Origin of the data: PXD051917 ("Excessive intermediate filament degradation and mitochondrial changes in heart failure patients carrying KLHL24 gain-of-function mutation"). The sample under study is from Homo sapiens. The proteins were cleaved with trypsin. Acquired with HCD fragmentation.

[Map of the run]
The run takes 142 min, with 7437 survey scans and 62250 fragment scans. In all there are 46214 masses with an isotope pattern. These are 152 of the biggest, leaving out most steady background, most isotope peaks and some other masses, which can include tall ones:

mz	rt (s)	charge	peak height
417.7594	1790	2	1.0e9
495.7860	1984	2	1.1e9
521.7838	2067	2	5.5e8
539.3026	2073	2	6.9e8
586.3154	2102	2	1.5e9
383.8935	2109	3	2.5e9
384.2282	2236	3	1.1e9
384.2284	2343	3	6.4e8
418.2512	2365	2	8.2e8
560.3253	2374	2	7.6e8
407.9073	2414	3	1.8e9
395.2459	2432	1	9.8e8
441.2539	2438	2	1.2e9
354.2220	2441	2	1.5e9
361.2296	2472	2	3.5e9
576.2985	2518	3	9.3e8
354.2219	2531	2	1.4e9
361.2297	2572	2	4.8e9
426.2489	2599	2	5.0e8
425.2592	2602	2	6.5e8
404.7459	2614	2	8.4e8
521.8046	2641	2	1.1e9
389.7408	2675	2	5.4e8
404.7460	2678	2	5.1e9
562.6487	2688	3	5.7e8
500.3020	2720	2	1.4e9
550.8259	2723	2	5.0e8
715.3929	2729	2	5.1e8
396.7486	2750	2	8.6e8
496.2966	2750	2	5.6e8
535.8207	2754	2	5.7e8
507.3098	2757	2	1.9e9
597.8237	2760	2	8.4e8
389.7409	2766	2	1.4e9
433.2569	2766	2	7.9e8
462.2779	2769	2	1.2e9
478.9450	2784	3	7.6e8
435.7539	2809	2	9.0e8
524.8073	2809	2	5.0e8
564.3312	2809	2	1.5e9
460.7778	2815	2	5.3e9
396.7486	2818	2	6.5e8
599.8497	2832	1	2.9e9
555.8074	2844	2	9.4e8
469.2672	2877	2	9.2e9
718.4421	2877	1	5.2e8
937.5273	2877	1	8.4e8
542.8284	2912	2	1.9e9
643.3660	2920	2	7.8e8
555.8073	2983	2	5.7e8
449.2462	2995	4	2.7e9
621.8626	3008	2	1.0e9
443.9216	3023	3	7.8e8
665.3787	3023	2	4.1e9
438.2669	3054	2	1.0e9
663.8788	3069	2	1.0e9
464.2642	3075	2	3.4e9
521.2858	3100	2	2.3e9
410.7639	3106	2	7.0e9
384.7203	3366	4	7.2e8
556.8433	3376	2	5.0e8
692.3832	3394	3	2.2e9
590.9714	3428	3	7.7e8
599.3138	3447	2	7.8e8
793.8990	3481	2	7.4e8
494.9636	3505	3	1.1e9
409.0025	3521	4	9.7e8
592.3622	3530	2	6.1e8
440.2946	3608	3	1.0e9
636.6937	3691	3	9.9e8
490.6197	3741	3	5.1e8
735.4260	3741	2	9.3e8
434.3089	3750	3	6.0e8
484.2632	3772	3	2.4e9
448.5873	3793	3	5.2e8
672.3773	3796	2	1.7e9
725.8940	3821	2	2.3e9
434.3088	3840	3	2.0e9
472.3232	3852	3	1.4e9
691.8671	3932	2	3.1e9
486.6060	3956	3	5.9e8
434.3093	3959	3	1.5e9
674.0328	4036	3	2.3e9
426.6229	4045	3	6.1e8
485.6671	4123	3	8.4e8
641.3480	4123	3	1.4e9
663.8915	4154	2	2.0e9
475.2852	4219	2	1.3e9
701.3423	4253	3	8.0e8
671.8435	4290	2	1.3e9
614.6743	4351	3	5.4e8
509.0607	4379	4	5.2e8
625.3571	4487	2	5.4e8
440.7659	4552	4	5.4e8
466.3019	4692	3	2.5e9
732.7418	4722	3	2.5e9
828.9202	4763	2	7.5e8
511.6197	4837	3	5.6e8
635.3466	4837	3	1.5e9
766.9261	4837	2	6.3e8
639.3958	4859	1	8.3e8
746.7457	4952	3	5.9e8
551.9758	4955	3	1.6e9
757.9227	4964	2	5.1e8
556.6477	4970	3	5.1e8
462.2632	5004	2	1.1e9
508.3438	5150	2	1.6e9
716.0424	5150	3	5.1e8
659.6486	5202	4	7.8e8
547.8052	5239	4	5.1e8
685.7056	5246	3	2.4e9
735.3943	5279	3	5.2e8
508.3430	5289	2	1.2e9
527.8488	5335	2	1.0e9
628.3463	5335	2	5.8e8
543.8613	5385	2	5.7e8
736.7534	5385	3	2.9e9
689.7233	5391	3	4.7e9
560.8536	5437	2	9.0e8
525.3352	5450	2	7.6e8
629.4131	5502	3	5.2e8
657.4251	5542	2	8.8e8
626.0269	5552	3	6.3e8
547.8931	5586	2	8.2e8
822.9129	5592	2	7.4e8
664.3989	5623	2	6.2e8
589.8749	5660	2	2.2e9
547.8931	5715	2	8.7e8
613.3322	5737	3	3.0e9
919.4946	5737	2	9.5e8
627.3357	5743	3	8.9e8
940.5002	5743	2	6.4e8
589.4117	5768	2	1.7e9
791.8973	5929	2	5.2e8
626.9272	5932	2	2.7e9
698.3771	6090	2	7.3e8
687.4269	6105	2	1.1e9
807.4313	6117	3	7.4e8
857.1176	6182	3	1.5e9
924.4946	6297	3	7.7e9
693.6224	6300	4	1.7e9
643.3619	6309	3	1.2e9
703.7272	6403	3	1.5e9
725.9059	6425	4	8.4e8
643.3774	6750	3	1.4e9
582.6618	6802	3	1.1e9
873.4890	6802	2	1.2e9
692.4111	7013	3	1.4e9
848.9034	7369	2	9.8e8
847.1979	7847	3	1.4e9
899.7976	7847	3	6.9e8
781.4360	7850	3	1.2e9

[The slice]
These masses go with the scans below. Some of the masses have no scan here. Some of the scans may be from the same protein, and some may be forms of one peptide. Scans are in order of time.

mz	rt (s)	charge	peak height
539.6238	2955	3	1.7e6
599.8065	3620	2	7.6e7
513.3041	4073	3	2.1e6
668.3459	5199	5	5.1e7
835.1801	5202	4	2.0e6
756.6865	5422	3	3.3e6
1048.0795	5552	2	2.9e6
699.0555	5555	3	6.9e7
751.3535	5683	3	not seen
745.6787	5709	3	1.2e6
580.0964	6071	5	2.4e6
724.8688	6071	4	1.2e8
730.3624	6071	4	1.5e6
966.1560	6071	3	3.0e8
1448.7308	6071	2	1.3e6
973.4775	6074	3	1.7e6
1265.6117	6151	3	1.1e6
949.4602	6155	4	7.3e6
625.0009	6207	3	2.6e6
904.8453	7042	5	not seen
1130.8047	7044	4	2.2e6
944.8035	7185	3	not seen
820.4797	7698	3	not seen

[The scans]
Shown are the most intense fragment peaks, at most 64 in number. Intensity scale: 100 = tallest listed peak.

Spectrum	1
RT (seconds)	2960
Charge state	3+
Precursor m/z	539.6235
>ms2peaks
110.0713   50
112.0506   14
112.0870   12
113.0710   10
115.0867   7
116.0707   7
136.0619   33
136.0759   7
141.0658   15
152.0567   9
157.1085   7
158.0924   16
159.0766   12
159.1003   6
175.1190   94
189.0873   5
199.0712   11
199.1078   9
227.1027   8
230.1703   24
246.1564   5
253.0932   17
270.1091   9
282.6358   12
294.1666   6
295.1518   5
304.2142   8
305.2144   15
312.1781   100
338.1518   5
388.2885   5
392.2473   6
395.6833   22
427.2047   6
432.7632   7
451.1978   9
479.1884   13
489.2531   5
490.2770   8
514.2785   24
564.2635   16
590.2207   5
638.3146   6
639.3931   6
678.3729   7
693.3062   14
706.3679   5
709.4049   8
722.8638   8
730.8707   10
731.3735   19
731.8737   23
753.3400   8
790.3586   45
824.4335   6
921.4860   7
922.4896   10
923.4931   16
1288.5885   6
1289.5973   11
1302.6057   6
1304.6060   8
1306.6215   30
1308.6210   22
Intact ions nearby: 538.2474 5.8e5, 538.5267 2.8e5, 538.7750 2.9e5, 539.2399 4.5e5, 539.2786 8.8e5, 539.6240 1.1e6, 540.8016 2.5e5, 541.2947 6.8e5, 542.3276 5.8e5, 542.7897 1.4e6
Proposed sequence: (+304.21)-SMDDQEK(+304.21)R (0.98)
From: Serine-protein kinase ATM (ATM, Q13315)
Interpreted peaks:
m/z 175.1190: y1
m/z 304.2142: y2^2
m/z 432.7632: y4^2
m/z 490.2770: y5^2
m/z 392.2473: b1
m/z 638.3146: b3
m/z 753.3400: b4
m/z 157.1085: y1-H2O
m/z 158.0924: y1-NH3
m/z 112.0870: immonium R-NH3
m/z 305.2144: intact tag

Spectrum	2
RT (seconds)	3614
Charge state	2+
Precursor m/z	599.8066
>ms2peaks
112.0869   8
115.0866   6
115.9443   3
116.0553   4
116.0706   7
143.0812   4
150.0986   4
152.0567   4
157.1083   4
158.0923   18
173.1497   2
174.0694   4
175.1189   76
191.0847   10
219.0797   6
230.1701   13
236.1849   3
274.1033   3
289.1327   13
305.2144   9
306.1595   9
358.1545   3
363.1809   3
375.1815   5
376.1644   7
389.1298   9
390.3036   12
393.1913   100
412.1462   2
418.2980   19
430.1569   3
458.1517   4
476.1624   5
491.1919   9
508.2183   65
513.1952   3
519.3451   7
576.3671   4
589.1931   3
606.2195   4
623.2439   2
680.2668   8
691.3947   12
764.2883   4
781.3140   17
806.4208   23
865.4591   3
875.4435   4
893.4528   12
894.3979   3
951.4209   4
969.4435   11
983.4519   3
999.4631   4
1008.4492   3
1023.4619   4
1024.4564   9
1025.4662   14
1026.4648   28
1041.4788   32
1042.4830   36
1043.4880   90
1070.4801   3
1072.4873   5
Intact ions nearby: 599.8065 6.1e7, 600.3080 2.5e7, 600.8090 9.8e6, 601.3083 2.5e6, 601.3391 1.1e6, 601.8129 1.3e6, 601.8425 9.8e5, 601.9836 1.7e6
Proposed sequence: (+304.21)-ITGDDSMR (0.99)
From: Filamin-C (FLNC, Q14315)
Interpreted peaks:
m/z 175.1189: y1
m/z 306.1595: y2
m/z 393.1913: y3
m/z 508.2183: y4
m/z 623.2439: y5
m/z 680.2668: y6
m/z 781.3140: y7
m/z 418.2980: b1
m/z 519.3451: b2
m/z 576.3671: b3
m/z 691.3947: b4
m/z 806.4208: b5
m/z 893.4528: b6
m/z 157.1083: y1-H2O
m/z 158.0923: y1-NH3
m/z 289.1327: y2-NH3
m/z 375.1815: y3-H2O
m/z 376.1644: y3-NH3
m/z 491.1919: y4-NH3
m/z 606.2195: y5-NH3
m/z 764.2883: y7-NH3
m/z 875.4435: b6-H2O
m/z 390.3036: a1
m/z 865.4591: a6
m/z 191.0847: int. SM-CO
m/z 219.0797: int. SM
m/z 274.1033: int. TGD
m/z 389.1298: int. TGDD
m/z 112.0869: immonium R-NH3
m/z 305.2144: intact tag

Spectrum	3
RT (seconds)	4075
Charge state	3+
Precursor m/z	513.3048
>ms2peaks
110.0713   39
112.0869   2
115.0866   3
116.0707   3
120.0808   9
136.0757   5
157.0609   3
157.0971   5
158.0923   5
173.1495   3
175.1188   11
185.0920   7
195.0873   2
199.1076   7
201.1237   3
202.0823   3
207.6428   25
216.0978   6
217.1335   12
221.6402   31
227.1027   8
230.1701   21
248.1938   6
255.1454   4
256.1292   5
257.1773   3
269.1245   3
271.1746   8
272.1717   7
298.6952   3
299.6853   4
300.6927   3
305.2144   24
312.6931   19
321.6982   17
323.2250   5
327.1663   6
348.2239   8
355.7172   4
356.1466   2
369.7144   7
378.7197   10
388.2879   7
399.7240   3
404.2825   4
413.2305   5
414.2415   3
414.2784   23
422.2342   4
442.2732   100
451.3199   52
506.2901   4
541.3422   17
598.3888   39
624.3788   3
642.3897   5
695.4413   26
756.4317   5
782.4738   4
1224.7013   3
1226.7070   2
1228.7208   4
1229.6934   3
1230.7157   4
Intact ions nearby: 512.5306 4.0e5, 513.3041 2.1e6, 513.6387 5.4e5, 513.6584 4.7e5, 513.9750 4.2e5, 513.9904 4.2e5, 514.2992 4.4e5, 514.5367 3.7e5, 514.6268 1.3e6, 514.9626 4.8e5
Proposed sequence: (+304.21)-HVTNSPFK(+304.21) (0.99)
From: Filamin-C (FLNC, Q14315)
Interpreted peaks:
m/z 451.3199: y1
m/z 598.3888: y2
m/z 695.4413: y3
m/z 348.2239: y3^2
m/z 782.4738: y4
m/z 442.2732: b1
m/z 221.6402: b1^2
m/z 541.3422: b2
m/z 271.1746: b2^2
m/z 642.3897: b3
m/z 321.6982: b3^2
m/z 756.4317: b4
m/z 378.7197: b4^2
m/z 422.2342: b5^2
m/z 624.3788: b3-H2O
m/z 312.6931: b3-H2O^2
m/z 369.7144: b4-H2O^2
m/z 413.2305: b5-H2O^2
m/z 414.2784: a1
m/z 157.0971: int. SP-CO
m/z 185.0920: int. SP
m/z 201.1237: int. VT
m/z 202.0823: int. NS
m/z 216.0978: int. TN
m/z 110.0713: immonium H
m/z 120.0808: immonium F
m/z 305.2144: intact tag

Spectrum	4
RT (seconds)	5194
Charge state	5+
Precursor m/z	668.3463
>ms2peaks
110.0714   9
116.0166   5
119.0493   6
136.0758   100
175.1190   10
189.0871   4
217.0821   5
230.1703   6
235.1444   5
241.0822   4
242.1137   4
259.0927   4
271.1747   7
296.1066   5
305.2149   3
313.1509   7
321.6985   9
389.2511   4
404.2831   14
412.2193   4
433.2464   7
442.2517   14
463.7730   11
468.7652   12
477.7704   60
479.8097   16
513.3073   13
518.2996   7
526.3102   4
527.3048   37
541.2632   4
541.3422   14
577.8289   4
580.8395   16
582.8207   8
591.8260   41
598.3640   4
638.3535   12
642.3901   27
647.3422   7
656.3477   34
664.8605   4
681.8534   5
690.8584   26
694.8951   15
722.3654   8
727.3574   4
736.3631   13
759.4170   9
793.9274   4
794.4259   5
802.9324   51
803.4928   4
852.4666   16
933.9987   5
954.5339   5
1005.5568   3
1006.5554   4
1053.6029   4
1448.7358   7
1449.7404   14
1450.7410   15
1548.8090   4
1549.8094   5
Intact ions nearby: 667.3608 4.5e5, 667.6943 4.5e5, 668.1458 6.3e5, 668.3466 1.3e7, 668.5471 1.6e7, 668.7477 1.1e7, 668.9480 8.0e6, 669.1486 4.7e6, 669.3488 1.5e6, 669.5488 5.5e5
Proposed sequence: (+304.21)-VHTPSGAVEEC(+57.02)YVSELDSDK(+304.21)HTIR (0.99)
From: Filamin-C (FLNC, Q14315)
Interpreted peaks:
m/z 175.1190: y1
m/z 389.2511: y3
m/z 526.3102: y4
m/z 479.8097: y5^2
m/z 580.8395: y7^2
m/z 638.3535: y8^2
m/z 694.8951: y9^2
m/z 759.4170: y10^2
m/z 802.9324: y11^2
m/z 852.4666: y12^2
m/z 933.9987: y13^2
m/z 404.2831: b1
m/z 541.3422: b2
m/z 271.1747: b2^2
m/z 642.3901: b3
m/z 321.6985: b3^2
m/z 442.2517: b6^2
m/z 954.5339: b7
m/z 477.7704: b7^2
m/z 1053.6029: b8
m/z 527.3048: b8^2
m/z 591.8260: b9^2
m/z 656.3477: b10^2
m/z 736.3631: b11^2
m/z 793.9274: y11-H2O^2
m/z 794.4259: y11-NH3^2
m/z 433.2464: b6-H2O^2
m/z 468.7652: b7-H2O^2
m/z 518.2996: b8-H2O^2
m/z 582.8207: b9-H2O^2
m/z 647.3422: b10-H2O^2
m/z 727.3574: b11-H2O^2
m/z 189.0871: int. SE-CO
m/z 217.0821: int. SE
m/z 241.0822: int. EE-H2O
m/z 242.1137: int. PSG
m/z 259.0927: int. EE
m/z 313.1509: int. PSGA
m/z 412.2193: int. PSGAV
m/z 541.2632: int. PSGAVE
m/z 110.0714: immonium H
m/z 136.0758: immonium Y
m/z 305.2149: intact tag

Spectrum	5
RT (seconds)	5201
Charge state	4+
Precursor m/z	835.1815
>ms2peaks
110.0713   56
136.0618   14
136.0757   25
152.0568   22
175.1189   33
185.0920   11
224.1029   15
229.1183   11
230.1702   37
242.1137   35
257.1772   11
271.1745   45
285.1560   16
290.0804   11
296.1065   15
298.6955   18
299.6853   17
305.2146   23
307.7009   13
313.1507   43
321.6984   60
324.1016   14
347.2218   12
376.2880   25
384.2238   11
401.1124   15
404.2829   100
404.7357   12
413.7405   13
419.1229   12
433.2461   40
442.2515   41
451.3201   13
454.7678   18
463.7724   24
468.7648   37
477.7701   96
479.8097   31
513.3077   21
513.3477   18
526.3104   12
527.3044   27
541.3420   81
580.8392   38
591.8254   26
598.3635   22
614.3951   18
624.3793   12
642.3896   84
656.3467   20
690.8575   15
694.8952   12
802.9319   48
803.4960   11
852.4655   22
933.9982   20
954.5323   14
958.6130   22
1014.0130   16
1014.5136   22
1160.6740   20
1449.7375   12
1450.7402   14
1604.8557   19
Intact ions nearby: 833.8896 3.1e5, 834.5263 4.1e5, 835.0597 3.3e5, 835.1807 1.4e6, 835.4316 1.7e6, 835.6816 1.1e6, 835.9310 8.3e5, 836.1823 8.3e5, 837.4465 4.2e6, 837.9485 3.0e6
The same neutral mass as scan 4, in a different charge state and at about the same time. Shared peaks include scan 4's y1, y4, y5^2, y7^2, y9^2, y11^2, y12^2 and y13^2.
Proposed sequence: (+304.21)-VHTPSGAVEEC(+57.02)YVSELDSDK(+304.21)HTIR (0.99)
From: Filamin-C (FLNC, Q14315)
Interpreted peaks:
m/z 175.1189: y1
m/z 526.3104: y4
m/z 958.6130: y5
m/z 479.8097: y5^2
m/z 1160.6740: y7
m/z 580.8392: y7^2
m/z 694.8952: y9^2
m/z 1604.8557: y11
m/z 802.9319: y11^2
m/z 852.4655: y12^2
m/z 933.9982: y13^2
m/z 1014.0130: y14^2
m/z 404.2829: b1
m/z 541.3420: b2
m/z 271.1745: b2^2
m/z 642.3896: b3
m/z 321.6984: b3^2
m/z 413.7405: b5^2
m/z 442.2515: b6^2
m/z 954.5323: b7
m/z 477.7701: b7^2
m/z 527.3044: b8^2
m/z 591.8254: b9^2
m/z 656.3467: b10^2
m/z 624.3793: b3-H2O
m/z 404.7357: b5-H2O^2
m/z 433.2461: b6-H2O^2
m/z 468.7648: b7-H2O^2
m/z 376.2880: a1
m/z 513.3477: a2
m/z 614.3951: a3
m/z 185.0920: int. PS
m/z 224.1029: int. PSG-H2O
m/z 229.1183: int. VE
m/z 242.1137: int. PSG
m/z 290.0804: int. EC(+57.02)
m/z 296.1065: int. C(+57.02)Y-CO
m/z 313.1507: int. PSGA
m/z 324.1016: int. C(+57.02)Y
m/z 401.1124: int. EEC(+57.02)-H2O
m/z 419.1229: int. EEC(+57.02)
m/z 110.0713: immonium H
m/z 136.0757: immonium Y
m/z 305.2146: intact tag
m/z 1014.5136: y14^2 isotope

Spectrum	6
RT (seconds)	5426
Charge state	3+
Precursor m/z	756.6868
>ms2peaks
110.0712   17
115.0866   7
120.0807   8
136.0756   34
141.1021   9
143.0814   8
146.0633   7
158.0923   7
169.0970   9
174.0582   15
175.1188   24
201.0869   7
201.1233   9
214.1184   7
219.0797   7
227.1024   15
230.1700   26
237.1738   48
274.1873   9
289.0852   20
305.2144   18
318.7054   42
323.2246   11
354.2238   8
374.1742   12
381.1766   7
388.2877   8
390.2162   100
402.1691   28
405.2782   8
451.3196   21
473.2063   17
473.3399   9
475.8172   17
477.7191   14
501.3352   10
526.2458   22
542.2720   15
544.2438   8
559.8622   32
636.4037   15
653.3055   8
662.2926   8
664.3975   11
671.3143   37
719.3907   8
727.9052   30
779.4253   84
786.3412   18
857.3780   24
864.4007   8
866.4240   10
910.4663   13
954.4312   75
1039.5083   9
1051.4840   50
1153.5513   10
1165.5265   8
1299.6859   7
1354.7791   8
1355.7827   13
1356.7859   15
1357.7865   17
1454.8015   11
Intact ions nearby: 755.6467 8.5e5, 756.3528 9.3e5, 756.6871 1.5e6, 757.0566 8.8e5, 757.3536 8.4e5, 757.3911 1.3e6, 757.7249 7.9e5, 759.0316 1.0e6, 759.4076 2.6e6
Proposed sequence: (+304.21)-M(+15.99)LYDMENPPADEYFGR (0.90)
From: Lipoma-preferred partner (LPP, Q93052)
Interpreted peaks:
m/z 175.1188: y1
m/z 542.2720: y4
m/z 671.3143: y5
m/z 786.3412: y6
m/z 857.3780: y7
m/z 954.4312: y8
m/z 477.7191: y8^2
m/z 1051.4840: y9
m/z 526.2458: y9^2
m/z 1165.5265: y10
m/z 158.0923: y1-NH3
m/z 653.3055: y5-H2O
m/z 501.3352: b2-CH4SO
m/z 664.3975: b3-CH4SO
m/z 779.4253: b4-CH4SO
m/z 910.4663: b5-CH4SO
m/z 1039.5083: b6-CH4SO
m/z 1153.5513: b7-CH4SO
m/z 381.1766: int. PPAD
m/z 120.0807: immonium F
m/z 136.0756: immonium Y
m/z 305.2144: intact tag

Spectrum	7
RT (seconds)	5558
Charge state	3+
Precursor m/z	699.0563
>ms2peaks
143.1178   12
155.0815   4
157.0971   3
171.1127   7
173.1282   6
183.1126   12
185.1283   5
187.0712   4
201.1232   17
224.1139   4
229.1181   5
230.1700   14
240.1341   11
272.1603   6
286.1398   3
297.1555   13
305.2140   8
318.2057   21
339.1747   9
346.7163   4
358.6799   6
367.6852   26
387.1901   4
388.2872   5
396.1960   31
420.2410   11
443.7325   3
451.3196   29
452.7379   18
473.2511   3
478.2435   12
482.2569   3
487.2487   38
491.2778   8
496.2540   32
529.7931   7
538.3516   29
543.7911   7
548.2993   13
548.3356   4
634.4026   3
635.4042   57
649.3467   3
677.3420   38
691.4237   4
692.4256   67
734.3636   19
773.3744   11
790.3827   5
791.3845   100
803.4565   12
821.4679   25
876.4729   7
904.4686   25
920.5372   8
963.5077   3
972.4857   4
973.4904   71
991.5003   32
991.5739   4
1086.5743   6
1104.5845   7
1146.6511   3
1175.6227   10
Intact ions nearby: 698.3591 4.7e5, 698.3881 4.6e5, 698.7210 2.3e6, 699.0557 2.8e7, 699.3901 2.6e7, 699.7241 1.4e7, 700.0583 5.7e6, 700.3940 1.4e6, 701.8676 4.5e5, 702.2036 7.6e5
Proposed sequence: (+304.21)-DAGEGGLSLAVEGPSK(+304.21) (0.99)
From: Filamin-C (FLNC, Q14315)
Interpreted peaks:
m/z 451.3196: y1
m/z 538.3516: y2
m/z 635.4042: y3
m/z 318.2057: y3^2
m/z 692.4256: y4
m/z 346.7163: y4^2
m/z 821.4679: y5
m/z 920.5372: y6
m/z 991.5739: y7
m/z 420.2410: b1
m/z 491.2778: b2
m/z 548.2993: b3
m/z 677.3420: b4
m/z 734.3636: b5
m/z 791.3845: b6
m/z 904.4686: b7
m/z 991.5003: b8
m/z 1104.5845: b9
m/z 1175.6227: b10
m/z 803.4565: y5-H2O
m/z 773.3744: b6-H2O
m/z 973.4904: b8-H2O
m/z 1086.5743: b9-H2O
m/z 649.3467: a4
m/z 876.4729: a7
m/z 963.5077: a8
m/z 143.1178: int. GL-CO
m/z 155.0815: int. GP
m/z 171.1127: int. GL
m/z 173.1282: int. LS-CO
m/z 183.1126: int. LS-H2O
m/z 185.1283: int. LA
m/z 187.0712: int. GE
m/z 201.1232: int. LS
m/z 229.1181: int. VE
m/z 272.1603: int. SLA
m/z 286.1398: int. VEG
m/z 305.2140: intact tag

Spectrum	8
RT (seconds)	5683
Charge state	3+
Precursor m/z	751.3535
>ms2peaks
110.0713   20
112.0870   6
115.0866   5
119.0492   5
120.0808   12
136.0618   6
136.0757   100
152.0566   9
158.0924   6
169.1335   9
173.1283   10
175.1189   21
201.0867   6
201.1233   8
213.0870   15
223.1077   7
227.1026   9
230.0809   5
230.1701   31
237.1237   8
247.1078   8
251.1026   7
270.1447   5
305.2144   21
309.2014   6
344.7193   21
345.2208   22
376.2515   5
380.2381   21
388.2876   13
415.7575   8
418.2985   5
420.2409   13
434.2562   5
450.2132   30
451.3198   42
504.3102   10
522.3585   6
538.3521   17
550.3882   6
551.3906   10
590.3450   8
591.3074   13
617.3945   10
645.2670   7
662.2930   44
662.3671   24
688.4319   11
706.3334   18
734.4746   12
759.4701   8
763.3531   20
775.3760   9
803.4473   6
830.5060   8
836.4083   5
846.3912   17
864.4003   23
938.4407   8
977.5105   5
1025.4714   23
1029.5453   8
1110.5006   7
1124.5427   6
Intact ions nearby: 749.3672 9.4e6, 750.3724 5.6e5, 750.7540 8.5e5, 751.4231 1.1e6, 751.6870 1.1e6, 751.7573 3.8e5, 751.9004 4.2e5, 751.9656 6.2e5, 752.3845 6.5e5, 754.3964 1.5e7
Proposed sequence: (+304.21)-DNGDGTYTVSYLPDMSGR (0.99)
From: Filamin-C (FLNC, Q14315)
Interpreted peaks:
m/z 175.1189: y1
m/z 450.2132: y4
m/z 662.2930: y6
m/z 775.3760: y7
m/z 938.4407: y8
m/z 1025.4714: y9
m/z 1124.5427: y10
m/z 420.2409: b1
m/z 591.3074: b3
m/z 706.3334: b4
m/z 763.3531: b5
m/z 864.4003: b6
m/z 158.0924: y1-NH3
m/z 645.2670: y6-NH3
m/z 846.3912: b6-H2O
m/z 1110.5006: b8-H2O
m/z 836.4083: a6
m/z 173.1283: int. TV-CO
m/z 201.1233: int. TV
m/z 213.0870: int. PD
m/z 223.1077: int. SY-CO
m/z 251.1026: int. SY
m/z 112.0870: immonium R-NH3
m/z 136.0757: immonium Y
m/z 305.2144: intact tag

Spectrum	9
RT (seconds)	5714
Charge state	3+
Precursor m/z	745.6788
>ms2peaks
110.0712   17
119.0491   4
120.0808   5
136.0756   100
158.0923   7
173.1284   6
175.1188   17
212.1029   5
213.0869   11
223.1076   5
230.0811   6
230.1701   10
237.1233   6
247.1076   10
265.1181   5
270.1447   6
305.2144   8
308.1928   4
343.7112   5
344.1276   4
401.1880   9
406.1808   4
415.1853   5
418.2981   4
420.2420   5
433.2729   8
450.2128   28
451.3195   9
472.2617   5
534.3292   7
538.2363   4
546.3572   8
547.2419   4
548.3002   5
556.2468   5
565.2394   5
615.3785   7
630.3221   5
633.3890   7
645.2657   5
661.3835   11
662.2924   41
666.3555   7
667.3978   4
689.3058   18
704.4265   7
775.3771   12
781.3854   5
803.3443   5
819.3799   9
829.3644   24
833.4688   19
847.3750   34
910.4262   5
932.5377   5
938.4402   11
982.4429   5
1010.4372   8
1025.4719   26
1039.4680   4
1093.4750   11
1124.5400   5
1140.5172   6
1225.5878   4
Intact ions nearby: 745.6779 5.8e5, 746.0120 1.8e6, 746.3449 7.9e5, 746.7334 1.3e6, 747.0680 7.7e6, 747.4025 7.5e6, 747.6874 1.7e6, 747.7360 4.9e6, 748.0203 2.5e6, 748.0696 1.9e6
Compared with scan 8, the neutral mass is about 17.02 Da lighter. Shared peaks include scan 8's b1, y1, y4, y6, y7, y8, y9 and y10. Moved by the same mass: scan 8's b4 to 689.3058, b6 to 847.3750.
Proposed sequence: (+304.21)-DN(-17.03)GDGTYTVSYLPDMSGR (0.70)
From: Filamin-C (FLNC, Q14315), if the peptide is right
Interpreted peaks:
m/z 175.1188: y1
m/z 450.2128: y4
m/z 565.2394: y5
m/z 662.2924: y6
m/z 775.3771: y7
m/z 938.4402: y8
m/z 1025.4719: y9
m/z 1124.5400: y10
m/z 1225.5878: y11
m/z 420.2420: b1
m/z 689.3058: b4
m/z 847.3750: b6
m/z 1010.4372: b7
m/z 158.0923: y1-NH3
m/z 645.2657: y6-NH3
m/z 829.3644: b6-H2O
m/z 1093.4750: b8-H2O
m/z 819.3799: a6
m/z 982.4429: a7
m/z 213.0869: int. PD
m/z 237.1233: int. TY-CO
m/z 247.1076: int. TY-H2O
m/z 265.1181: int. TY
m/z 344.1276: int. PDM
m/z 136.0756: immonium Y
m/z 305.2144: intact tag

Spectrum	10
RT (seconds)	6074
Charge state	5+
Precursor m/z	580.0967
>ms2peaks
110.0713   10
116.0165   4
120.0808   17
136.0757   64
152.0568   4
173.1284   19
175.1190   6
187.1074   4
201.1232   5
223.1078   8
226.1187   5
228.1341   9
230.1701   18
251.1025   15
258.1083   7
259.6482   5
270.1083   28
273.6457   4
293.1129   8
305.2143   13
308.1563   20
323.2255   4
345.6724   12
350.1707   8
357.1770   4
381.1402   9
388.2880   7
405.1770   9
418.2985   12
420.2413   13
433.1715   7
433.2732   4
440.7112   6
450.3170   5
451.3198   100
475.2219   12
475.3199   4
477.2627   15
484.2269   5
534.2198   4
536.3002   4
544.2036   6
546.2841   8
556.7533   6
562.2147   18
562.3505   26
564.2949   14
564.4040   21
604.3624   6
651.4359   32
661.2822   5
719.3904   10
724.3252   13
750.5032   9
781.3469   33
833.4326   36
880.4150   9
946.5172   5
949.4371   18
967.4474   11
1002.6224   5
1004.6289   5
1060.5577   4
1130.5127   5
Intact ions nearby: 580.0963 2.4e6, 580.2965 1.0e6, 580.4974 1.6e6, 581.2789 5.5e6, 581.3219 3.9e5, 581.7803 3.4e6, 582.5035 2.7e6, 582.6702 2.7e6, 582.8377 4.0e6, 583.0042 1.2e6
Proposed sequence: (+304.21)-DGSC(+57.02)GVSYVVQEPGDYEVSIK(+304.21) (0.99)
From: Filamin-C (FLNC, Q14315)
Interpreted peaks:
m/z 451.3198: y1
m/z 564.4040: y2
m/z 651.4359: y3
m/z 750.5032: y4
m/z 420.2413: b1
m/z 477.2627: b2
m/z 564.2949: b3
m/z 724.3252: b4
m/z 781.3469: b5
m/z 880.4150: b6
m/z 967.4474: b7
m/z 1130.5127: b8
m/z 546.2841: b3-H2O
m/z 949.4371: b7-H2O
m/z 536.3002: a3
m/z 173.1284: int. SI-CO
m/z 187.1074: int. VS
m/z 201.1232: int. SI
m/z 223.1078: int. SY-CO
m/z 228.1341: int. VQ
m/z 251.1025: int. SY
m/z 258.1083: int. QE
m/z 270.1083: int. PGD
m/z 293.1129: int. YE
m/z 350.1707: int. VSY
m/z 357.1770: int. VQE
m/z 433.1715: int. PGDY
m/z 562.2147: int. PGDYE
m/z 661.2822: int. PGDYEV
m/z 136.0757: immonium Y
m/z 305.2143: intact tag

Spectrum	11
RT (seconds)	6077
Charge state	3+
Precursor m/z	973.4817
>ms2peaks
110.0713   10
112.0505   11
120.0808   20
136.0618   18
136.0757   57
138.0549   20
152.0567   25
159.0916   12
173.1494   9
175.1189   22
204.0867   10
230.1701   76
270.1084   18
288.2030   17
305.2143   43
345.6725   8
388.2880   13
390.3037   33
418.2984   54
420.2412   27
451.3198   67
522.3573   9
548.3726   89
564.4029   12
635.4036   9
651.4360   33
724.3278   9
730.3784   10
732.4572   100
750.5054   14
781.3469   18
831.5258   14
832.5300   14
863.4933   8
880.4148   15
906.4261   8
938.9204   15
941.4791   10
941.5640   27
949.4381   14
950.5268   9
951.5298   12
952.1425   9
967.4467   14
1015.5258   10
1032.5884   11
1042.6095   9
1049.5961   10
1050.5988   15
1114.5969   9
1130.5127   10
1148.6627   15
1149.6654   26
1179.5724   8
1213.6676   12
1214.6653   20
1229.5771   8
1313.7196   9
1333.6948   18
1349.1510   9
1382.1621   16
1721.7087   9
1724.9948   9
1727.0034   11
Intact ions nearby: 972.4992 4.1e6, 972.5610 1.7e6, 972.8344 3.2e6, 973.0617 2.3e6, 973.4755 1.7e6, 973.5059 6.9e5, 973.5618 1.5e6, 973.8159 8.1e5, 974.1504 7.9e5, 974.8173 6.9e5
Against scan 10, the neutral mass is about 21.98 Da heavier. Shared peaks include scan 10's b5, b6, b7, b8, y1, y2, y3 and y4.
Proposed sequence: (+304.21)-DGSC(+57.02)GVSYVVQEPGDYEVSIK(+304.21) + a sodium ion in place of a proton (+21.982 Da) (site open) (0.90)
From: Filamin-C (FLNC, Q14315)
Interpreted peaks:
m/z 451.3198: y1
m/z 564.4029: y2
m/z 651.4360: y3
m/z 750.5054: y4
m/z 1042.6095: y6
m/z 1214.6653: y8
m/z 420.2412: b1
m/z 724.3278: b4
m/z 781.3469: b5
m/z 880.4148: b6
m/z 967.4467: b7
m/z 1130.5127: b8
m/z 1229.5771: b9
m/z 949.4381: b7-H2O
m/z 270.1084: int. PGD
m/z 136.0757: immonium Y
m/z 305.2143: intact tag

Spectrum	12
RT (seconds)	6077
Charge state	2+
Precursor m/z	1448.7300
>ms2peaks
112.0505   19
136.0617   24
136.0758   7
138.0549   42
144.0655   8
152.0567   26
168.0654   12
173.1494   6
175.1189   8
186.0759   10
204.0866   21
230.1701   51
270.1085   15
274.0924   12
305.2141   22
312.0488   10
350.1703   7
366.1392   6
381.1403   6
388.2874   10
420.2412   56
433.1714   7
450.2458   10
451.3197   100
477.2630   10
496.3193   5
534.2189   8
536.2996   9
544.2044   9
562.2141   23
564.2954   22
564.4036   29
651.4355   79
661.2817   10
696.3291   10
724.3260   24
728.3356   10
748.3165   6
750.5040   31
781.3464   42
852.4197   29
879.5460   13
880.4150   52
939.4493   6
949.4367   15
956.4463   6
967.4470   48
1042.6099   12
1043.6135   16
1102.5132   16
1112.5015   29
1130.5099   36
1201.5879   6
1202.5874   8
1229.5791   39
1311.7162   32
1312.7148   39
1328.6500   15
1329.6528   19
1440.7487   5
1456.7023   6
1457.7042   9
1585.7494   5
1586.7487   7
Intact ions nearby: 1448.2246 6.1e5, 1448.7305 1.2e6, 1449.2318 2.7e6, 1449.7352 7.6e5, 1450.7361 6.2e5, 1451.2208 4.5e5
Same neutral mass as scan 10, at another charge and at about the same time. The peaks in common include scan 10's b5, b6, b7, b8, y1, y2, y3 and y4.
Proposed sequence: (+304.21)-DGSC(+57.02)GVSYVVQEPGDYEVSIK(+304.21) (0.99)
From: Filamin-C (FLNC, Q14315)
Interpreted peaks:
m/z 451.3197: y1
m/z 564.4036: y2
m/z 651.4355: y3
m/z 750.5040: y4
m/z 879.5460: y5
m/z 1042.6099: y6
m/z 1311.7162: y9
m/z 1440.7487: y10
m/z 420.2412: b1
m/z 477.2630: b2
m/z 564.2954: b3
m/z 724.3260: b4
m/z 781.3464: b5
m/z 880.4150: b6
m/z 967.4470: b7
m/z 1130.5099: b8
m/z 1229.5791: b9
m/z 1328.6500: b10
m/z 1456.7023: b11
m/z 1585.7494: b12
m/z 1201.5879: y19-H2O^2
m/z 949.4367: b7-H2O
m/z 1112.5015: b8-H2O
m/z 536.2996: a3
m/z 696.3291: a4
m/z 852.4197: a6
m/z 939.4493: a7
m/z 1102.5132: a8
m/z 270.1085: int. PGD
m/z 350.1703: int. VSY
m/z 433.1714: int. PGDY
m/z 562.2141: int. PGDYE
m/z 661.2817: int. PGDYEV
m/z 136.0758: immonium Y
m/z 305.2141: intact tag
m/z 1043.6135: y6 isotope
m/z 1312.7148: y9 isotope
m/z 1329.6528: b10 isotope
m/z 1457.7042: b11 isotope
m/z 1586.7487: b12 isotope

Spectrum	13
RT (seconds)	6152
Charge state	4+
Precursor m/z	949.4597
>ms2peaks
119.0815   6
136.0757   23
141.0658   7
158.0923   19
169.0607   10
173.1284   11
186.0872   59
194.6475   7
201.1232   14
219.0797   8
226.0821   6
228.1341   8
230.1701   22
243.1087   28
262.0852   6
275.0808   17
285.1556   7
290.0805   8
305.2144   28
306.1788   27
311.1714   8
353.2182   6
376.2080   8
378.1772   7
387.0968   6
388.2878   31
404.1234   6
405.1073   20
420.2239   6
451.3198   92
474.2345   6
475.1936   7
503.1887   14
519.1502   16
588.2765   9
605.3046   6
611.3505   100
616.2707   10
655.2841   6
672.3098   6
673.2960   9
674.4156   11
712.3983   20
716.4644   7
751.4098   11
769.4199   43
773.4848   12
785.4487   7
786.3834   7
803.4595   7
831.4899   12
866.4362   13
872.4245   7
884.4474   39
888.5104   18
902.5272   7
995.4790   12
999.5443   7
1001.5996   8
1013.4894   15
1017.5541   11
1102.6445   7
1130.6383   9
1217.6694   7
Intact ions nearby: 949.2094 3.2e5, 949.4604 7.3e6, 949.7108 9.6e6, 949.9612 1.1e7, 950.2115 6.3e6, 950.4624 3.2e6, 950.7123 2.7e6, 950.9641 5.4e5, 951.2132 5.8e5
Proposed sequence: NAGYGGLGLSIEGPSK(+304.21)VDINC(+57.02)EDMEDGTC(+57.02)K(+304.21) (0.90)
From: Filamin-C (FLNC, Q14315)
Interpreted peaks:
m/z 451.3198: y1
m/z 611.3505: y2
m/z 306.1788: y2^2
m/z 712.3983: y3
m/z 769.4199: y4
m/z 884.4474: y5
m/z 1013.4894: y6
m/z 186.0872: b2
m/z 243.1087: b3
m/z 751.4098: y4-H2O
m/z 376.2080: y4-H2O^2
m/z 866.4362: y5-H2O
m/z 995.4790: y6-H2O
m/z 169.0607: b2-NH3
m/z 226.0821: b3-NH3
m/z 503.1887: b6-NH3
m/z 616.2707: b7-NH3
m/z 672.3098: b8-H2O
m/z 673.2960: b8-NH3
m/z 786.3834: b9-NH3
m/z 872.4245: b10-H2O
m/z 158.0923: a2
m/z 173.1284: int. LS-CO
m/z 201.1232: int. LS
m/z 228.1341: int. IN
m/z 262.0852: int. TC(+57.02)
m/z 275.0808: int. NC(+57.02)
m/z 285.1556: int. GGLG
m/z 290.0805: int. C(+57.02)E
m/z 387.0968: int. C(+57.02)ED-H2O
m/z 404.1234: int. NC(+57.02)E
m/z 405.1073: int. C(+57.02)ED
m/z 519.1502: int. NC(+57.02)ED
m/z 674.4156: int. GPSK(+304.21)
m/z 716.4644: int. PSK(+304.21)V
m/z 831.4899: int. PSK(+304.21)VD
m/z 136.0757: immonium Y
m/z 305.2144: intact tag

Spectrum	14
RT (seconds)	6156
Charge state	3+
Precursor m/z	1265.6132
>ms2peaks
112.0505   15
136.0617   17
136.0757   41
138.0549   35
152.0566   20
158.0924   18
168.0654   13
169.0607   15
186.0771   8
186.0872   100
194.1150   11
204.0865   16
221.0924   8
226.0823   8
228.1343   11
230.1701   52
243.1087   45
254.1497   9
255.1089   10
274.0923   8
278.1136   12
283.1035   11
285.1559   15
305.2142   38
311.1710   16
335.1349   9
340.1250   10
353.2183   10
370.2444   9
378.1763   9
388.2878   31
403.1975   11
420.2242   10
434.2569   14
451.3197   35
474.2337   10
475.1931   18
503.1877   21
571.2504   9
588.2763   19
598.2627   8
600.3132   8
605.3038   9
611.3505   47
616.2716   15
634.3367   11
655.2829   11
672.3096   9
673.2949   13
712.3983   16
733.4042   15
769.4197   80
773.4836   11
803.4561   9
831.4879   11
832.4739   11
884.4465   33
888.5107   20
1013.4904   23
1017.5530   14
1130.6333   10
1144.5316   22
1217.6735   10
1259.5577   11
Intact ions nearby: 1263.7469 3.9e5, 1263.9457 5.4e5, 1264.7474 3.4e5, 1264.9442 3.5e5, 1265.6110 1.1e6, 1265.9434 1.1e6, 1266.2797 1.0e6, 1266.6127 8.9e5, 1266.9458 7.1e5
The same neutral mass as scan 13, in a different charge state and at about the same time. Shared peaks include that scan's b2, b3, y1, y2, y3, y4, y5 and y6.
Proposed sequence: NAGYGGLGLSIEGPSK(+304.21)VDINC(+57.02)EDMEDGTC(+57.02)K(+304.21) (0.90)
From: Filamin-C (FLNC, Q14315)
Interpreted peaks:
m/z 451.3197: y1
m/z 611.3505: y2
m/z 712.3983: y3
m/z 769.4197: y4
m/z 884.4465: y5
m/z 1013.4904: y6
m/z 1144.5316: y7
m/z 1259.5577: y8
m/z 186.0872: b2
m/z 243.1087: b3
m/z 169.0607: b2-NH3
m/z 226.0823: b3-NH3
m/z 503.1877: b6-NH3
m/z 616.2716: b7-NH3
m/z 672.3096: b8-H2O
m/z 673.2949: b8-NH3
m/z 158.0924: a2
m/z 221.0924: int. GY
m/z 228.1343: int. IN
m/z 278.1136: int. GYG
m/z 285.1559: int. GGLG
m/z 335.1349: int. GYGG
m/z 831.4879: int. PSK(+304.21)VD
m/z 136.0757: immonium Y
m/z 305.2142: intact tag

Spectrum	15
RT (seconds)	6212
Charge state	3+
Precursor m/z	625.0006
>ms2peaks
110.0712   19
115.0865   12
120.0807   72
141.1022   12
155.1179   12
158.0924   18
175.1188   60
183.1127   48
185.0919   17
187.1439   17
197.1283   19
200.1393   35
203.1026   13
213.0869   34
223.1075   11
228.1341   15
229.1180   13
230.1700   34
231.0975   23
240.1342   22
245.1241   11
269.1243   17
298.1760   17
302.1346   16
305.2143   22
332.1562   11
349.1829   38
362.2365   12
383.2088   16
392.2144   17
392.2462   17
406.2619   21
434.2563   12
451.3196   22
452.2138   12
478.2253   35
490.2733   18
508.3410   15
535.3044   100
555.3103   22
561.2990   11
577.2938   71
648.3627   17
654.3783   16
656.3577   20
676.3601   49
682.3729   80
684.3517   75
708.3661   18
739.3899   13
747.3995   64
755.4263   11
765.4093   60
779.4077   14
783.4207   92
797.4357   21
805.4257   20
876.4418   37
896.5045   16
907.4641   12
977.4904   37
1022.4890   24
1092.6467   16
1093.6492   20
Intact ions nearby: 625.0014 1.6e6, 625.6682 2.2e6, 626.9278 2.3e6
Proposed sequence: (+304.21)-TEFTLTEAVVESSR (0.99)
From: Telomeric repeat-binding factor 2 (TERF2, Q15554)
Interpreted peaks:
m/z 175.1188: y1
m/z 349.1829: y3
m/z 478.2253: y4
m/z 577.2938: y5
m/z 676.3601: y6
m/z 747.3995: y7
m/z 876.4418: y8
m/z 977.4904: y9
m/z 406.2619: b1
m/z 535.3044: b2
m/z 682.3729: b3
m/z 783.4207: b4
m/z 896.5045: b5
m/z 158.0924: y1-NH3
m/z 245.1241: y2-NH3
m/z 332.1562: y3-NH3
m/z 765.4093: b4-H2O
m/z 654.3783: a3
m/z 755.4263: a4
m/z 203.1026: int. TE-CO
m/z 213.0869: int. TE-H2O
m/z 229.1180: int. VE
m/z 231.0975: int. TE
m/z 302.1346: int. TEA
m/z 120.0807: immonium F
m/z 305.2143: intact tag

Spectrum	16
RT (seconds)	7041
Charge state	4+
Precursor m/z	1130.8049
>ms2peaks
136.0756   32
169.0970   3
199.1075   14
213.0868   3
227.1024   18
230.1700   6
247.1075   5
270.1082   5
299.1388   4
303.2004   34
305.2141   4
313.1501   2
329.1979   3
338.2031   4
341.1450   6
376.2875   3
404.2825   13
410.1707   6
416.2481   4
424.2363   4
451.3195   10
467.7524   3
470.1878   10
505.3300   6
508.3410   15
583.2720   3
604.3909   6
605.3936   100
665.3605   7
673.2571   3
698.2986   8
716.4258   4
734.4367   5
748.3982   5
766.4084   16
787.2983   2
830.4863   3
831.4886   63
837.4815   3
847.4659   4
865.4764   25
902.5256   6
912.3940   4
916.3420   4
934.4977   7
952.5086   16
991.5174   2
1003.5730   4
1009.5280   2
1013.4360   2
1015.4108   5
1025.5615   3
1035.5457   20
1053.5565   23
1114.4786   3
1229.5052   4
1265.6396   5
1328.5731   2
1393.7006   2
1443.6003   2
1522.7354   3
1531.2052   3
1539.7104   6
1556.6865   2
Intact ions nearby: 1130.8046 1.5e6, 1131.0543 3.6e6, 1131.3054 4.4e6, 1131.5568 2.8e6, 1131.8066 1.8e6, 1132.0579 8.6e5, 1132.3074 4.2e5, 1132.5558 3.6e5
Proposed sequence: (+304.21)-VTC(+57.02)TVSTPDGAELDVDVVENHDGTFDIYYTAPEPGK(+304.21) (0.99)
From: Filamin-C (FLNC, Q14315)
Interpreted peaks:
m/z 451.3195: y1
m/z 508.3410: y2
m/z 605.3936: y3
m/z 303.2004: y3^2
m/z 734.4367: y4
m/z 831.4886: y5
m/z 416.2481: y5^2
m/z 902.5256: y6
m/z 1003.5730: y7
m/z 404.2825: b1
m/z 505.3300: b2
m/z 665.3605: b3
m/z 766.4084: b4
m/z 865.4764: b5
m/z 952.5086: b6
m/z 1053.5565: b7
m/z 1265.6396: b9
m/z 1393.7006: b11
m/z 1522.7354: b12
m/z 1539.7104: b26^2
m/z 716.4258: y4-H2O
m/z 748.3982: b4-H2O
m/z 847.4659: b5-H2O
m/z 934.4977: b6-H2O
m/z 1035.5457: b7-H2O
m/z 1531.2052: b26-NH3^2
m/z 376.2875: a1
m/z 837.4815: a5
m/z 1025.5615: a7
m/z 169.0970: int. AP
m/z 199.1075: int. TP
m/z 213.0868: int. PD
m/z 227.1024: int. PE
m/z 270.1082: int. PDG
m/z 341.1450: int. PDGA
m/z 470.1878: int. PDGAE
m/z 583.2720: int. PDGAEL
m/z 136.0756: immonium Y
m/z 305.2141: intact tag

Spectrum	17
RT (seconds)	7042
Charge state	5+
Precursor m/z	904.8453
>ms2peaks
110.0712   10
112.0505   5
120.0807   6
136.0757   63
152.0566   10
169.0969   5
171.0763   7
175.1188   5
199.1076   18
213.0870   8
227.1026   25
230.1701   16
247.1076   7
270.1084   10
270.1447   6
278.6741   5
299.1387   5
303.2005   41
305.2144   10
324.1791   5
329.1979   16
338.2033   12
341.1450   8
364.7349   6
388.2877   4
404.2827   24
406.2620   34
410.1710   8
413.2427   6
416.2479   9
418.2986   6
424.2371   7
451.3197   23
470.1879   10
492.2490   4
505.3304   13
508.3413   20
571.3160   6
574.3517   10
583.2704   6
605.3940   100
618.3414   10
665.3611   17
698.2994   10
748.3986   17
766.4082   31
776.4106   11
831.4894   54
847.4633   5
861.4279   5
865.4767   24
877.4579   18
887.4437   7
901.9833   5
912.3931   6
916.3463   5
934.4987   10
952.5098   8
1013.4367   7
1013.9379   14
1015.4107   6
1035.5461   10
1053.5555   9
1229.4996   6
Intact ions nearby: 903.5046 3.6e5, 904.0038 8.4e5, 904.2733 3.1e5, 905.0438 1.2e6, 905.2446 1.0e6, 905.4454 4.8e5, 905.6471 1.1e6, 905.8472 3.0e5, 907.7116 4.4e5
Same neutral mass as scan 16, at another charge and at about the same time. The peaks in common include that scan's b6, b7, y1, y2, y3, y3^2, y5 and y5^2.
Proposed sequence: (+304.21)-VTC(+57.02)TVSTPDGAELDVDVVENHDGTFDIYYTAPEPGK(+304.21) (0.90)
From: Filamin-C (FLNC, Q14315)
Interpreted peaks:
m/z 451.3197: y1
m/z 508.3413: y2
m/z 605.3940: y3
m/z 303.2005: y3^2
m/z 831.4894: y5
m/z 416.2479: y5^2
m/z 404.2827: b1
m/z 505.3304: b2
m/z 665.3611: b3
m/z 766.4082: b4
m/z 865.4767: b5
m/z 952.5098: b6
m/z 1053.5555: b7
m/z 748.3986: b4-H2O
m/z 847.4633: b5-H2O
m/z 934.4987: b6-H2O
m/z 1035.5461: b7-H2O
m/z 169.0969: int. AP
m/z 199.1076: int. TP
m/z 213.0870: int. PD
m/z 227.1026: int. PE
m/z 270.1084: int. PDG
m/z 270.1447: int. TAP
m/z 341.1450: int. PDGA
m/z 413.2427: int. VDVV
m/z 470.1879: int. PDGAE
m/z 583.2704: int. PDGAEL
m/z 110.0712: immonium H
m/z 120.0807: immonium F
m/z 136.0757: immonium Y
m/z 305.2144: intact tag

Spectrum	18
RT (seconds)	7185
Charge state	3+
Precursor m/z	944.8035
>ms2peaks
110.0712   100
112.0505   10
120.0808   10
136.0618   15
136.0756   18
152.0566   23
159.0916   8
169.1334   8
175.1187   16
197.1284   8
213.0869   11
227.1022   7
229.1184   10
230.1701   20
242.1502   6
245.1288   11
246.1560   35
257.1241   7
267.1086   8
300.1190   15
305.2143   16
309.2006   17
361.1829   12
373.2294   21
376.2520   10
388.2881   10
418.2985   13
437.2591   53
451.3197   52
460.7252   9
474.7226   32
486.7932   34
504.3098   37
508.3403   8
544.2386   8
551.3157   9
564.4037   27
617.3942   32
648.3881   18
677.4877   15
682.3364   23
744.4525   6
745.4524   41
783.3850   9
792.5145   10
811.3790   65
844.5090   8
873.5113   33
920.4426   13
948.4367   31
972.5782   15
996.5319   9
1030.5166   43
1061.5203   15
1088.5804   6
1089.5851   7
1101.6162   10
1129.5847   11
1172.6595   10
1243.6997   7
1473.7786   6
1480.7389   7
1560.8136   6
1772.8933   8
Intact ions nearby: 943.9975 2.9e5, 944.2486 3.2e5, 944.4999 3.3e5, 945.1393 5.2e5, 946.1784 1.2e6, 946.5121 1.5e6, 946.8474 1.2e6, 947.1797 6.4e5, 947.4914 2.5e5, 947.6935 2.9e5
Proposed sequence: (+304.21)-FN(+0.98)DEHIPDSPFVVPVASLSDDAR (0.85)
From: Filamin-C (FLNC, Q14315)
Interpreted peaks:
m/z 175.1187: y1
m/z 246.1560: y2
m/z 361.1829: y3
m/z 1030.5166: y10
m/z 1129.5847: y11
m/z 682.3364: b3
m/z 811.3790: b4
m/z 948.4367: b5
m/z 474.7226: b5^2
m/z 1061.5203: b6
m/z 783.3850: a4
m/z 920.4426: a5
m/z 300.1190: int. PDS
m/z 544.2386: int. PDSPF
m/z 110.0712: immonium H
m/z 120.0808: immonium F
m/z 305.2143: intact tag

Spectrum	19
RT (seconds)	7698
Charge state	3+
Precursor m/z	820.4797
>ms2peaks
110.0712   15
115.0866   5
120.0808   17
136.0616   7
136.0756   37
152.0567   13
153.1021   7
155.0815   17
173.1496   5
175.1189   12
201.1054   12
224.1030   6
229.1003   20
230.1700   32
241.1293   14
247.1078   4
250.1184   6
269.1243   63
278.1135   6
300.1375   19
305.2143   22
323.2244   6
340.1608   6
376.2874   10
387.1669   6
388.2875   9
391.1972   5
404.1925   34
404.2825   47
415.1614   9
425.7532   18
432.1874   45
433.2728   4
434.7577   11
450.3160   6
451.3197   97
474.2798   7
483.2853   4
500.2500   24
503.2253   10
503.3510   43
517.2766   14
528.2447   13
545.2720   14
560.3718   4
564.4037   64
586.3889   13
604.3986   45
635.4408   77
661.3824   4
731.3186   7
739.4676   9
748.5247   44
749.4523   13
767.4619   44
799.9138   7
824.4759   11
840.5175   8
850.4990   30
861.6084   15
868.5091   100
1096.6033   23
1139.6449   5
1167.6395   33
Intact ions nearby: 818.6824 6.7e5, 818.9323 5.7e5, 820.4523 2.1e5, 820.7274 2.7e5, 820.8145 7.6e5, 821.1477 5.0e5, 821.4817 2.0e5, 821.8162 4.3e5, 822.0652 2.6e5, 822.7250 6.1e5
Proposed sequence: (+304.21)-VVTYTPMAPGNYLIAIK(+304.21) (0.99)
From: Filamin-C (FLNC, Q14315)
Interpreted peaks:
m/z 451.3197: y1
m/z 564.4037: y2
m/z 635.4408: y3
m/z 748.5247: y4
m/z 861.6084: y5
m/z 404.2825: b1
m/z 503.3510: b2
m/z 604.3986: b3
m/z 767.4619: b4
m/z 868.5091: b5
m/z 1096.6033: b7
m/z 1167.6395: b8
m/z 586.3889: b3-H2O
m/z 749.4523: b4-H2O
m/z 850.4990: b5-H2O
m/z 376.2874: a1
m/z 739.4676: a4
m/z 840.5175: a5
m/z 1139.6449: a8
m/z 155.0815: int. PG
m/z 201.1054: int. PM-CO
m/z 229.1003: int. PM
m/z 250.1184: int. NY-CO
m/z 269.1243: int. PGN
m/z 278.1135: int. NY
m/z 300.1375: int. PMA
m/z 340.1608: int. APGN
m/z 391.1972: int. NYL
m/z 432.1874: int. PGNY
m/z 545.2720: int. PGNYL
m/z 136.0756: immonium Y
m/z 305.2143: intact tag

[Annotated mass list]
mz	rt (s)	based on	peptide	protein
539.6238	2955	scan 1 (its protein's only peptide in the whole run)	(+304.21)-SMDDQEK(+304.21)R	ATM (rests on one peptide)
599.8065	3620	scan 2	(+304.21)-ITGDDSMR	FLNC
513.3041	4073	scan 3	(+304.21)-HVTNSPFK(+304.21)	FLNC
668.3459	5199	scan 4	(+304.21)-VHTPSGAVEEC(+57.02)YVSELDSDK(+304.21)HTIR	FLNC
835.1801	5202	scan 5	(+304.21)-VHTPSGAVEEC(+57.02)YVSELDSDK(+304.21)HTIR	FLNC
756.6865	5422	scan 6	(+304.21)-M(+15.99)LYDMENPPADEYFGR	LPP
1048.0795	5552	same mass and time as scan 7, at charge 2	(+304.21)-DAGEGGLSLAVEGPSK(+304.21)	FLNC
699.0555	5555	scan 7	(+304.21)-DAGEGGLSLAVEGPSK(+304.21)	FLNC
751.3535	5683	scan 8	(+304.21)-DNGDGTYTVSYLPDMSGR	FLNC
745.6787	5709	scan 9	(+304.21)-DN(-17.03)GDGTYTVSYLPDMSGR (uncertain)	FLNC, if the peptide is right
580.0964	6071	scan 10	(+304.21)-DGSC(+57.02)GVSYVVQEPGDYEVSIK(+304.21)	FLNC
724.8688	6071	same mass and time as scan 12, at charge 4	(+304.21)-DGSC(+57.02)GVSYVVQEPGDYEVSIK(+304.21)	FLNC
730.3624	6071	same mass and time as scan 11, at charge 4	(+304.21)-DGSC(+57.02)GVSYVVQEPGDYEVSIK(+304.21) with a sodium ion in place of a proton (+21.982 Da); the site is not settled	FLNC
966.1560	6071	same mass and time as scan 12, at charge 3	(+304.21)-DGSC(+57.02)GVSYVVQEPGDYEVSIK(+304.21)	FLNC
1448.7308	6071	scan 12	(+304.21)-DGSC(+57.02)GVSYVVQEPGDYEVSIK(+304.21)	FLNC
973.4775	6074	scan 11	(+304.21)-DGSC(+57.02)GVSYVVQEPGDYEVSIK(+304.21) with a sodium ion in place of a proton (+21.982 Da) (unlocalised)	FLNC
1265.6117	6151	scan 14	NAGYGGLGLSIEGPSK(+304.21)VDINC(+57.02)EDMEDGTC(+57.02)K(+304.21)	FLNC
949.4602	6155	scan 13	NAGYGGLGLSIEGPSK(+304.21)VDINC(+57.02)EDMEDGTC(+57.02)K(+304.21)	FLNC
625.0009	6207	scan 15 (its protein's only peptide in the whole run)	(+304.21)-TEFTLTEAVVESSR	TERF2 (rests on one peptide)
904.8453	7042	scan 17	(+304.21)-VTC(+57.02)TVSTPDGAELDVDVVENHDGTFDIYYTAPEPGK(+304.21)	FLNC
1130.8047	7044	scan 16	(+304.21)-VTC(+57.02)TVSTPDGAELDVDVVENHDGTFDIYYTAPEPGK(+304.21)	FLNC
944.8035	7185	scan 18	(+304.21)-FN(+0.98)DEHIPDSPFVVPVASLSDDAR	FLNC
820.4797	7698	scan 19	(+304.21)-VVTYTPMAPGNYLIAIK(+304.21)	FLNC

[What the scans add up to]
- Scans 2, 3, 4, 5, 7, 8, 10, 11, 12, 13, 14, 16, 17, 18 and 19: 10 peptides of Filamin-C (FLNC, Q14315). These scans cover residues 1592-1609, 1678-1713, 1886-1901, 1946-1953, 2023-2030, 2068-2097, 2366-2409, 2444-2467 and 2560-2576 of its 2725 residues. Scan 9 may belong here too.